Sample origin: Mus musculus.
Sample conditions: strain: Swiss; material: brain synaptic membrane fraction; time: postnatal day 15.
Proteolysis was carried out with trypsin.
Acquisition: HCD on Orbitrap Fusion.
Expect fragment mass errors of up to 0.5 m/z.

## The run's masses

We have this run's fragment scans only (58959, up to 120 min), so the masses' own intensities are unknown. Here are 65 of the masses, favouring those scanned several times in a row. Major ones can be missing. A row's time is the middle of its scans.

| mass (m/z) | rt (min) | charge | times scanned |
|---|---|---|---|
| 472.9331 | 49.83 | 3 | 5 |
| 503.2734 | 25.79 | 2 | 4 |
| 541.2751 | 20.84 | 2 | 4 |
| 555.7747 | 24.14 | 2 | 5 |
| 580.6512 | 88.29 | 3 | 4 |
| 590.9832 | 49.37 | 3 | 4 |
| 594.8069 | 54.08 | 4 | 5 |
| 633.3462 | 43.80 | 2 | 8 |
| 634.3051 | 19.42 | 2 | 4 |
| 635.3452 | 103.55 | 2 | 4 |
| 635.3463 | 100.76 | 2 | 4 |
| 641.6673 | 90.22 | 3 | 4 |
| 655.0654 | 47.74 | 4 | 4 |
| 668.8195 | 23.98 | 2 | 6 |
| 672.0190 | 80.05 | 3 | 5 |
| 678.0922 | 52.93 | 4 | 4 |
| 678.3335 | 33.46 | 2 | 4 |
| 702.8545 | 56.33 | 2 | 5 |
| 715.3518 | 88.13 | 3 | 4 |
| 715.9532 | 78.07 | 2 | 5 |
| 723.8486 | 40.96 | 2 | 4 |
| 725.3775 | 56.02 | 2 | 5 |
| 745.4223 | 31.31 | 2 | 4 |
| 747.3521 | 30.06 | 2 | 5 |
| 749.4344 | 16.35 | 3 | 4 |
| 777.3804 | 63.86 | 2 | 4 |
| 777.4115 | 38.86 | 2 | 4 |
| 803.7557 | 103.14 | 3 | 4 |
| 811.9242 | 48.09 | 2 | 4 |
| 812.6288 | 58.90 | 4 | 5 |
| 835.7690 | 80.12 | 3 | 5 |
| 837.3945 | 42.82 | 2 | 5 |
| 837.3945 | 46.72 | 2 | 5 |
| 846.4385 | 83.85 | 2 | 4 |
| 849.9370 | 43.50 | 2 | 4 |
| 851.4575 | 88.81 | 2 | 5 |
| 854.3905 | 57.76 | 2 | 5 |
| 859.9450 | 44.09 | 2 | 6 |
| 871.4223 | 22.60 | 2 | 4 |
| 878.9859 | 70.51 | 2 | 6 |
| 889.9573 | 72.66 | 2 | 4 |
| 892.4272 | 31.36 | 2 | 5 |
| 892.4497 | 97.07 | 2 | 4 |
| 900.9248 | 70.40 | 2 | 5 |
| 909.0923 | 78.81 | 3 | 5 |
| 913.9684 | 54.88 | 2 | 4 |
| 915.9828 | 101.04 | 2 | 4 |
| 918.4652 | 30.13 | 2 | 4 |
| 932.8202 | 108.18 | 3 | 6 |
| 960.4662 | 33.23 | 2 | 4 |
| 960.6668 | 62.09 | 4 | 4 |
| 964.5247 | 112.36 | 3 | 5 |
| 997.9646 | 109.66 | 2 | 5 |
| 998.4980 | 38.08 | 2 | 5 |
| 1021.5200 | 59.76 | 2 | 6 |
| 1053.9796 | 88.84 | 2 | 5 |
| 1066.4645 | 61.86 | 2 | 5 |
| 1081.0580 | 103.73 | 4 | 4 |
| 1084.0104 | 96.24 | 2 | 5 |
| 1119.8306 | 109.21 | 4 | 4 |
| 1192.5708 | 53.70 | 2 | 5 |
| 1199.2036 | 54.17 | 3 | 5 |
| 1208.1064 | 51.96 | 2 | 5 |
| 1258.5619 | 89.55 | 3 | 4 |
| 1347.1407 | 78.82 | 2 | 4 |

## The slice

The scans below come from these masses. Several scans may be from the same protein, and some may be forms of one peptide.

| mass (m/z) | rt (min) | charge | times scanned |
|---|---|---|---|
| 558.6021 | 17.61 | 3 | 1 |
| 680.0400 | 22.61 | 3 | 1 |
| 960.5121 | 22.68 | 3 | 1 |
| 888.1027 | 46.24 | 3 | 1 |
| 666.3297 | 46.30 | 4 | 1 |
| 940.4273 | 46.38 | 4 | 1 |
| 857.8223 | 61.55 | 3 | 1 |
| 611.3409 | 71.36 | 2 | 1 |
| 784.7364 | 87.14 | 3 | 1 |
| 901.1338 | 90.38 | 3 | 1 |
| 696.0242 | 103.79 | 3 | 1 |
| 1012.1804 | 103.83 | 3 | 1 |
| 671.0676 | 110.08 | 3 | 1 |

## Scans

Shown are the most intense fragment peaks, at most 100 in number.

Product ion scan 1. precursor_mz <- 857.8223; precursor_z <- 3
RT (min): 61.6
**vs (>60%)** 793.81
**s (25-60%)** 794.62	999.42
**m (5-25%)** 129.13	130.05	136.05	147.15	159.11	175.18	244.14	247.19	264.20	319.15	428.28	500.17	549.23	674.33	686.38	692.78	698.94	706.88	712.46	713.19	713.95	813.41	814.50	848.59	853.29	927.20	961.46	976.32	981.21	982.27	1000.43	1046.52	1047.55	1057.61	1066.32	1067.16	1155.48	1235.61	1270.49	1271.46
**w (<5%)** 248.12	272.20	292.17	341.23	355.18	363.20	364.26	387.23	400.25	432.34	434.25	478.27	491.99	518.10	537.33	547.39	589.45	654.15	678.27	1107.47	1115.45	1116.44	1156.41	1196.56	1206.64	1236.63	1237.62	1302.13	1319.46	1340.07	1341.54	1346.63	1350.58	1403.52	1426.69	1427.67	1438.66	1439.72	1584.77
Peptide candidates:
1. LGPPLPLLPTPVGYRKVQAAAGCPR | 0.20
2. QPPGEQRPRGARPPPPLGVSPKPR | 0.10
Labelled peaks for the leading candidate:
* 175.18 = y1
* 272.20 = y2
* 432.34 = y4
* 387.23 = y8²⁺
* 1047.55 = y20²⁺
* 478.27 = b5
* 589.45 = b12-H2O²⁺
* 793.81 = b24-H2O³⁺
* 547.39 = a6
* 136.05 = imm(Y)

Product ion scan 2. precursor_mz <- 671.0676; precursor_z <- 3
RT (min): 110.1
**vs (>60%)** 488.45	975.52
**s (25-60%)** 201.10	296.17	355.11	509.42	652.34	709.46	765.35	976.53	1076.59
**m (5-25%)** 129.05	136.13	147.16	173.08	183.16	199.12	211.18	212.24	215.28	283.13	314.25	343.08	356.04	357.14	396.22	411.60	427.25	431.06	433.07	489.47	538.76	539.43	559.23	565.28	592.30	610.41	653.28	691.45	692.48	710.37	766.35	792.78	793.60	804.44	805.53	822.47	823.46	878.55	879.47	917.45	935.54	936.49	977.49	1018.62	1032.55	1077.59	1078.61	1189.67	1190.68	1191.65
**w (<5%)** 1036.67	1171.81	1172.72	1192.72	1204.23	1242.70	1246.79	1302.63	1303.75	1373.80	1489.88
Peptide candidates:
1. VTILPNALITPLISSSMIK | 0.99
Labelled peaks:
* 147.16 = y1
* 565.28 = y5
* 283.13 = y5²⁺
* 652.34 = y6
* 765.35 = y7
* 878.55 = y8
* 975.52 = y9
* 488.45 = y9²⁺
* 1076.59 = y10
* 538.76 = y10²⁺
* 1189.67 = y11
* 1302.63 = y12
* 1373.80 = y13
* 792.78 = y15²⁺
* 201.10 = b2
* 314.25 = b3
* 427.25 = b4
* 709.46 = b7
* 822.47 = b8
* 935.54 = b9
* 1036.67 = b10
* 1246.79 = b12
* 129.05 = y1-H2O
* 1171.81 = y11-H2O
* 183.16 = b2-H2O
* 296.17 = b3-H2O
* 691.45 = b7-H2O
* 692.48 = b7-NH3
* 804.44 = b8-H2O
* 1018.62 = b10-H2O
* 173.08 = a2
* 610.41 = a6
* 653.28 = y6 iso1
* 710.37 = b7 iso1
* 766.35 = y7 iso1
* 823.46 = b8 iso1
* 879.47 = y8 iso1
* 976.53 = y9 iso1
* 1077.59 = y10 iso1
* 1172.72 = y11-H2O iso1
* 1190.68 = y11 iso1
* 1303.75 = y12 iso1

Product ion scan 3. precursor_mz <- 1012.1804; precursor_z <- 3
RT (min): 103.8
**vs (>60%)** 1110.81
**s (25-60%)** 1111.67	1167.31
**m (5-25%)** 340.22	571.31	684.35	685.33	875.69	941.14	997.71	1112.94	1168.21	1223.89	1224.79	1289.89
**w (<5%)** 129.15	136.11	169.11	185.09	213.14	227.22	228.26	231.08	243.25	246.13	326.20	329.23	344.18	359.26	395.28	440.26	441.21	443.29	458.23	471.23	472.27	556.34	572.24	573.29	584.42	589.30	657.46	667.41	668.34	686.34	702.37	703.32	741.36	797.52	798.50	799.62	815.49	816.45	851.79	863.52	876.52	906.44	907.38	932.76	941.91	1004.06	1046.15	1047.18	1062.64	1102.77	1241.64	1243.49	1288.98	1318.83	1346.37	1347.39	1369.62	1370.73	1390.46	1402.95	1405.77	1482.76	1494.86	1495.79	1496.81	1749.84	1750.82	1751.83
Peptide candidates:
1. ETLNMLLPEIMPGLIQGYDNSESSVRK | 0.99
Labelled peaks:
* 906.44 = y8
* 1241.64 = y11
* 1369.62 = y12
* 1482.76 = y13
* 1749.84 = y16
* 875.69 = y16²⁺
* 941.14 = y17²⁺
* 997.71 = y18²⁺
* 1110.81 = y20²⁺
* 1167.31 = y21²⁺
* 1223.89 = y22²⁺
* 1346.37 = y24²⁺
* 458.23 = b4
* 589.30 = b5
* 702.37 = b6
* 815.49 = b7
* 213.14 = b2-H2O
* 326.20 = b3-H2O
* 440.26 = b4-H2O
* 571.31 = b5-H2O
* 684.35 = b6-H2O
* 797.52 = b7-H2O
* 1112.94 = b20-H2O²⁺
* 703.32 = b6 iso1
* 816.45 = b7 iso1
* 907.38 = y8 iso1
* 1370.73 = y12 iso1
* 1750.82 = y16 iso1

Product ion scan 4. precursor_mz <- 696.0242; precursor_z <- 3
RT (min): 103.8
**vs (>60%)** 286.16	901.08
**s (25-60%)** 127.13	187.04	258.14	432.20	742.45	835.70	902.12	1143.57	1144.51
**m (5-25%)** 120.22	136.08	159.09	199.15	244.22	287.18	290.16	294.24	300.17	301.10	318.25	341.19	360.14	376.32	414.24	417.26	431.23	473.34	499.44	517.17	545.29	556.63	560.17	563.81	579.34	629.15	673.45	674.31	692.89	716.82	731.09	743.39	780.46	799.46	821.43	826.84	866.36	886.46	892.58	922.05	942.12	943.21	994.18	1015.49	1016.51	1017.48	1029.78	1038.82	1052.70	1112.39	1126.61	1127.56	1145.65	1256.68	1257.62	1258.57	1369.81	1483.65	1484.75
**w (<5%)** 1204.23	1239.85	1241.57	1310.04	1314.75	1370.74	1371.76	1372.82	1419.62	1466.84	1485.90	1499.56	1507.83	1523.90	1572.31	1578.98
Peptide candidates:
1. VWMWNLIQENVLEHFK | 0.99
Labelled peaks:
* 294.24 = y2
* 431.23 = y3
* 560.17 = y4
* 673.45 = y5
* 886.46 = y7
* 1015.49 = y8
* 1143.57 = y9
* 1256.68 = y10
* 629.15 = y10²⁺
* 1369.81 = y11
* 1483.65 = y12
* 742.45 = y12²⁺
* 835.70 = y13²⁺
* 901.08 = y14²⁺
* 994.18 = y15²⁺
* 286.16 = b2
* 417.26 = b3
* 1314.75 = b10
* 414.24 = y3-NH3
* 499.44 = y8-H2O²⁺
* 1466.84 = y12-NH3
* 258.14 = a2
* 120.22 = imm(F)
* 159.09 = imm(W)
* 674.31 = y5 iso1
* 1016.51 = y8 iso1
* 1144.51 = y9 iso1
* 1257.62 = y10 iso1
* 1370.74 = y11 iso1
* 1484.75 = y12 iso1

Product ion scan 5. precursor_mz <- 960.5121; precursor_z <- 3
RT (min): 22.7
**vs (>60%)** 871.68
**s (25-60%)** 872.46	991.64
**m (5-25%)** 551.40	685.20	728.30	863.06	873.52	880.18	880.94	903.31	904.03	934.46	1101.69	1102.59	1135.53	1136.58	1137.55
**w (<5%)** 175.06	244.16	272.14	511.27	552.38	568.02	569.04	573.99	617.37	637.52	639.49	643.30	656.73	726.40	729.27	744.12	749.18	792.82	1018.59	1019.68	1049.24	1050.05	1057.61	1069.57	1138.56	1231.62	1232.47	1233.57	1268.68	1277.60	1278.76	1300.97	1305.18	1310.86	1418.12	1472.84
Peptide candidates: none found

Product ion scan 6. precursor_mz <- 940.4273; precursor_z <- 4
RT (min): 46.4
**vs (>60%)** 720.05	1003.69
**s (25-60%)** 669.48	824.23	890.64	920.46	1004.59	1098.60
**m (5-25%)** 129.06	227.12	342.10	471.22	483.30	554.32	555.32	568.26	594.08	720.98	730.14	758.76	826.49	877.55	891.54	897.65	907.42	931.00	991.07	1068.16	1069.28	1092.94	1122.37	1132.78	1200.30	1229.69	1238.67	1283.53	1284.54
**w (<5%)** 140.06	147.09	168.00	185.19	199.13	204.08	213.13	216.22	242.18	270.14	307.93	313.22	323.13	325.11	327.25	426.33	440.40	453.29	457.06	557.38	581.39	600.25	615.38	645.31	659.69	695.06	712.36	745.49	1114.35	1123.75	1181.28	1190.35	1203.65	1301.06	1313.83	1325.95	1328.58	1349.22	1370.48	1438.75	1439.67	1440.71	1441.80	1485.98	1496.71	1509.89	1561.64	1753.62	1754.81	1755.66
Peptide candidates:
1. KLAGLAPGDDDDDPDEEPEPEDPRAPSSQSAPSPEK | 0.90
Labelled peaks:
* 147.09 = y1
* 557.38 = y5
* 1114.35 = y11
* 1438.75 = y14
* 720.05 = y14²⁺
* 890.64 = y17²⁺
* 1003.69 = y19²⁺
* 669.48 = y19³⁺
* 1068.16 = y20²⁺
* 1132.78 = y21²⁺
* 1190.35 = y22²⁺
* 1238.67 = y23²⁺
* 1069.28 = y30³⁺
* 1092.94 = y31³⁺
* 242.18 = b2
* 313.22 = b3
* 483.30 = b5
* 554.32 = b6
* 1283.53 = b13
* 1753.62 = b17
* 877.55 = b17²⁺
* 129.06 = y1-H2O
* 1229.69 = y23-H2O²⁺
* 920.46 = b10-H2O
* 826.49 = y8-NH3 or y23³⁺
* 555.32 = b6 iso1
* 1284.54 = b13 iso1
* 1754.81 = b17 iso1

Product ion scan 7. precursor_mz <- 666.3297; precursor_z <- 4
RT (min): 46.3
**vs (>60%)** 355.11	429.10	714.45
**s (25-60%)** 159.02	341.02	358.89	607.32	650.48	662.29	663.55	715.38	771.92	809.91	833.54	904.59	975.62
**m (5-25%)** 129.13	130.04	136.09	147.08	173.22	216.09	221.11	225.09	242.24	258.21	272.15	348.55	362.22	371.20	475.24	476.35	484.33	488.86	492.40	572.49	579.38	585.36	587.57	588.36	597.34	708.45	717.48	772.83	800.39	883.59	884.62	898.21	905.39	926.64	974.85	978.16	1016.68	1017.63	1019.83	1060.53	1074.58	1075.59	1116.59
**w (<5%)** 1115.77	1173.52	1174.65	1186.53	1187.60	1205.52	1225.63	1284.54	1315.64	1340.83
Peptide candidates:
1. IRTLTEPSVDLNHSEDFTSSSAQK | 0.99
Labelled peaks:
* 147.08 = y1
* 607.32 = y6
* 708.45 = y7
* 355.11 = y7²⁺
* 1186.53 = y11
* 833.54 = y15²⁺
* 926.64 = y17²⁺
* 974.85 = y18²⁺
* 650.48 = y18³⁺
* 371.20 = b3
* 484.33 = b4
* 585.36 = b5
* 714.45 = b6
* 1225.63 = b11
* 904.59 = b16²⁺
* 978.16 = b17²⁺
* 1115.77 = b20²⁺
* 129.13 = y1-H2O
* 258.21 = y2-NH3
* 242.24 = a2
* 715.38 = b6 iso1
* 1187.60 = y11 iso1

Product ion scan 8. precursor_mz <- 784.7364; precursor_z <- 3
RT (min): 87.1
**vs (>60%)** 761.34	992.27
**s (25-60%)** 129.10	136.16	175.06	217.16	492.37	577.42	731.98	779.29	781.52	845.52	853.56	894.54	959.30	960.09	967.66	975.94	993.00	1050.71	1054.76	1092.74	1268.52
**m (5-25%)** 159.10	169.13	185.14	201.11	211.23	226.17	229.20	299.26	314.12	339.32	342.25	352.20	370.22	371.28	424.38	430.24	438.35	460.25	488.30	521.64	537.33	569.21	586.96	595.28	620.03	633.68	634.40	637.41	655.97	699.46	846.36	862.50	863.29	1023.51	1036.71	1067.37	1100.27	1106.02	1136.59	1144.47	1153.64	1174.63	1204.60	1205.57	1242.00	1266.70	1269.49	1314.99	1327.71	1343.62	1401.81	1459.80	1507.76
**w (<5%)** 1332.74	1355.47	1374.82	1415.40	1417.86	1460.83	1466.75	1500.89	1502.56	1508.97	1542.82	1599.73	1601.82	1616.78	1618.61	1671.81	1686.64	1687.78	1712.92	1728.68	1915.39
Peptide candidates:
1. APGGSPGSAGLVQHLEEYAATLAR | 0.90
Labelled peaks:
* 175.06 = y1
* 460.25 = y4
* 894.54 = y8
* 1023.51 = y9
* 1136.59 = y10
* 637.41 = y11²⁺
* 1401.81 = y12
* 1500.89 = y13
* 992.27 = y19²⁺
* 1092.74 = y22²⁺
* 761.34 = y23³⁺
* 169.13 = b2
* 226.17 = b3
* 370.22 = b5
* 229.20 = y2-NH3
* 862.50 = y16-H2O²⁺
* 352.20 = b5-H2O
* 342.25 = y3-NH3 or a5
* 136.16 = imm(Y)

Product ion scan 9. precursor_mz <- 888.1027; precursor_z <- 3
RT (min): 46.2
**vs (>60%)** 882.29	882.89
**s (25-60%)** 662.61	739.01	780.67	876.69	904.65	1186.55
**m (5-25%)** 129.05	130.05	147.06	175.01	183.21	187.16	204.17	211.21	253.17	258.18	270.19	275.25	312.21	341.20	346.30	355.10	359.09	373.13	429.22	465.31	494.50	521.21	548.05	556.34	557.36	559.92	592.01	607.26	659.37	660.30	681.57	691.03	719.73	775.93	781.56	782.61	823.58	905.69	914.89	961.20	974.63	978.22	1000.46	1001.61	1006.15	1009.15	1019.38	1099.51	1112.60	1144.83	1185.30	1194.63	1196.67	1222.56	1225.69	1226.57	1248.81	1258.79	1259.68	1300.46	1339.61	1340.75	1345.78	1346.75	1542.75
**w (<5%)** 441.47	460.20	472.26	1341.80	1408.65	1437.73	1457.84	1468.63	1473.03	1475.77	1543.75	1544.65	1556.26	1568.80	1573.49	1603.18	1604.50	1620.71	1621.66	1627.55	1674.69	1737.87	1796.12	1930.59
The same neutral mass as scan 7, in a different charge state and at about the same time. The peaks in common include scan 7's b11, b16²⁺, b17²⁺, y1, y6 and y11.
Peptide candidates:
1. IRTLTEPSVDLNHSEDFTSSSAQK | 0.99
Labelled peaks:
* 147.06 = y1
* 275.25 = y2
* 346.30 = y3
* 607.26 = y6
* 1099.51 = y10
* 1186.55 = y11
* 662.61 = y12²⁺
* 1437.73 = y13
* 719.73 = y13²⁺
* 775.93 = y14²⁺
* 882.89 = y16²⁺
* 270.19 = b2
* 1112.60 = b10
* 1225.69 = b11
* 1339.61 = b12
* 739.01 = b13²⁺
* 904.65 = b16²⁺
* 978.22 = b17²⁺
* 1194.63 = b22²⁺
* 1258.79 = b23²⁺
* 129.05 = y1-H2O
* 258.18 = y2-NH3
* 253.17 = b2-NH3
* 882.29 = precursor-H2O³⁺
* 1340.75 = b12 iso1

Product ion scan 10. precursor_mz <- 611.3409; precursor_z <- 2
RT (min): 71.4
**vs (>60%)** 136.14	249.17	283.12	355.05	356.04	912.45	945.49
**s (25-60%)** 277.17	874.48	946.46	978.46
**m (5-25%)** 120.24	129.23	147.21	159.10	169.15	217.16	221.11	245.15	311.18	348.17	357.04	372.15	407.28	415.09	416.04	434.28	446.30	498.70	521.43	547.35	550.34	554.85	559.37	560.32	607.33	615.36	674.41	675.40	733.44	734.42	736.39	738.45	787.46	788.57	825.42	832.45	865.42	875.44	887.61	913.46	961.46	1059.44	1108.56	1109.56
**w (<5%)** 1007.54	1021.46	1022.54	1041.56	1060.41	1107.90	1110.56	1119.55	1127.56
Peptide candidates:
1. LYASLDLDLAK | 0.99
Labelled peaks:
* 147.21 = y1
* 446.30 = y4
* 559.37 = y5
* 674.41 = y6
* 787.46 = y7
* 874.48 = y8
* 945.49 = y9
* 1108.56 = y10
* 554.85 = y10²⁺
* 277.17 = b2
* 348.17 = b3
* 249.17 = a2
* 407.28 = a4
* 136.14 = imm(Y)
* 675.40 = y6 iso1
* 788.57 = y7 iso1
* 875.44 = y8 iso1
* 946.46 = y9 iso1
* 1109.56 = y10 iso1

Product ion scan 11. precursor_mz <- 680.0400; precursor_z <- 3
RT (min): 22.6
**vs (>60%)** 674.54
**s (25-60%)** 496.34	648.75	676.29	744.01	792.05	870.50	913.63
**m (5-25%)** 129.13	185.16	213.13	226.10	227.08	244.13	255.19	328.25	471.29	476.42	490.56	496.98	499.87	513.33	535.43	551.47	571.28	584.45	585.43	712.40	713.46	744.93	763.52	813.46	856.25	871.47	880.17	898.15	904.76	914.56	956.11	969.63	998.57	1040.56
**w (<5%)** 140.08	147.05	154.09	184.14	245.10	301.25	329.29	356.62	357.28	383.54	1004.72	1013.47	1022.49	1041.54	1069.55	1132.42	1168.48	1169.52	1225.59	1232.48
Peptide candidates:
1. VIDKGPGGGSTAQGTGALARPK | 0.99
Labelled peaks:
* 147.05 = y1
* 244.13 = y2
* 471.29 = y4
* 584.45 = y5
* 712.40 = y7
* 356.62 = y7²⁺
* 813.46 = y8
* 870.50 = y9
* 998.57 = y10
* 499.87 = y10²⁺
* 1069.55 = y11
* 535.43 = y11²⁺
* 763.52 = y17²⁺
* 792.05 = y18²⁺
* 856.25 = y19²⁺
* 571.28 = y19³⁺
* 913.63 = y20²⁺
* 213.13 = b2
* 513.33 = b5
* 1040.56 = b12
* 1168.48 = b13
* 1225.59 = b14
* 898.15 = b20²⁺
* 129.13 = y1-H2O
* 226.10 = y2-H2O
* 648.75 = y14-H2O²⁺
* 496.34 = b5-NH3
* 476.42 = b11-H2O²⁺
* 1022.49 = b12-H2O
* 185.16 = a2
* 713.46 = y7 iso1
* 871.47 = y9 iso1
* 1041.54 = b12 iso1

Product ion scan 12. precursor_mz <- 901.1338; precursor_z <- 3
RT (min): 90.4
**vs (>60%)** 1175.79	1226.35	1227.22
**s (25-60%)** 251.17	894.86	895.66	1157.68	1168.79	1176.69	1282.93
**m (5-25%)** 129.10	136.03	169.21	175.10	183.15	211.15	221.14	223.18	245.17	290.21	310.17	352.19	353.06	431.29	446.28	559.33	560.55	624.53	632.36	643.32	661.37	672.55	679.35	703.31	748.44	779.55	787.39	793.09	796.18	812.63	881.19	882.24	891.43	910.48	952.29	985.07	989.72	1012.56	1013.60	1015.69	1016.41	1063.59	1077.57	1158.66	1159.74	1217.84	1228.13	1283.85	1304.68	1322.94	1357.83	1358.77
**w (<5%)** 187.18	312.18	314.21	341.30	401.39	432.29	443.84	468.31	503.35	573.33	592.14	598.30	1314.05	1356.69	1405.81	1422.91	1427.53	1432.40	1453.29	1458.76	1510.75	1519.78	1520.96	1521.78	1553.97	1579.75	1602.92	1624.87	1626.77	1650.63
Peptide candidates:
1. HLTPLGREFEGEEEYLEILGITR | 0.99
Labelled peaks:
* 175.10 = y1
* 446.28 = y4
* 559.33 = y5
* 672.55 = y6
* 401.39 = y7²⁺
* 1077.57 = y9
* 1175.79 = y20²⁺
* 1226.35 = y21²⁺
* 1282.93 = y22²⁺
* 251.17 = b2
* 352.19 = b3
* 310.17 = b6²⁺
* 748.44 = b13²⁺
* 1624.87 = b14
* 894.86 = b15²⁺
* 1015.69 = b17²⁺
* 431.29 = b4-H2O
* 223.18 = a2
* 136.03 = imm(Y)
* 353.06 = b3 iso1

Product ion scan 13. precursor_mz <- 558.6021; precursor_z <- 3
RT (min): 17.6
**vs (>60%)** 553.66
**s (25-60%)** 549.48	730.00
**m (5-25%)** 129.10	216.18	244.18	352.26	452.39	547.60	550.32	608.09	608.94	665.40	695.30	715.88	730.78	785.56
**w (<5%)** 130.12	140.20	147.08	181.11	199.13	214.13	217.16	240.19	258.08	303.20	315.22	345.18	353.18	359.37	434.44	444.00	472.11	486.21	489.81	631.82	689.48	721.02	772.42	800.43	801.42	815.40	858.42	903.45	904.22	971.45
Peptide candidates:
1. SQEDMSEPVRRDPK | 0.99
Labelled peaks:
* 147.08 = y1
* 244.18 = y2
* 434.44 = y7²⁺
* 608.09 = y10²⁺
* 665.40 = y11²⁺
* 730.00 = y12²⁺
* 216.18 = b2
* 715.88 = b12²⁺
* 129.10 = y1-H2O
* 489.81 = y8-H2O²⁺
* 721.02 = y12-H2O²⁺
* 199.13 = b2-NH3

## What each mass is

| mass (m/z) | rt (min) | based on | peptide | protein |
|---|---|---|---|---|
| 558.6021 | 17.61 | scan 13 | SQEDMSEPVRRDPK | Clasp2 |
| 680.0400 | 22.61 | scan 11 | VIDKGPGGGSTAQGTGALARPK | Cbx6 |
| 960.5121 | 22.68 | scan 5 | no label | - |
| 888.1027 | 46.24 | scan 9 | IRTLTEPSVDLNHSEDFTSSSAQK | Rictor |
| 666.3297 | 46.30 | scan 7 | IRTLTEPSVDLNHSEDFTSSSAQK | Rictor |
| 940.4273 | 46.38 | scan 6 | KLAGLAPGDDDDDPDEEPEPEDPRAPSSQSAPSPEK | Dhrs13 |
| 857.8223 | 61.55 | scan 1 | LGPPLPLLPTPVGYRKVQAAAGCPR (only a guess) | Desi1, if the peptide is right |
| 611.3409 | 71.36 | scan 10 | LYASLDLDLAK | Rictor |
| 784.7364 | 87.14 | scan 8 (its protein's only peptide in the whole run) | APGGSPGSAGLVQHLEEYAATLAR | Celsr3 (rests on one peptide) |
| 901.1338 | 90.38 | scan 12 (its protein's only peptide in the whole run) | HLTPLGREFEGEEEYLEILGITR | Lsamp (rests on one peptide) |
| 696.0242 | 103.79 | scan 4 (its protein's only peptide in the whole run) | VWMWNLIQENVLEHFK | Mmaa (rests on one peptide) |
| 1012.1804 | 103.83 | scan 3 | ETLNMLLPEIMPGLIQGYDNSESSVRK | Clasp2 |
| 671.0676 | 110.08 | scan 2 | VTILPNALITPLISSSMIK | Nfat5 |

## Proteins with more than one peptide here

- Scans 3 and 13: 2 peptides of CLIP-associating protein 2 (Clasp2, Q8BRT1). These scans cover residues 947-960 and 1204-1230 of its 1286 residues.
- Scans 7, 9 and 10: 2 peptides of Rapamycin-insensitive companion of mTOR (Rictor, Q6QI06). These scans cover residues 587-597 and 1131-1154 of its 1708 residues.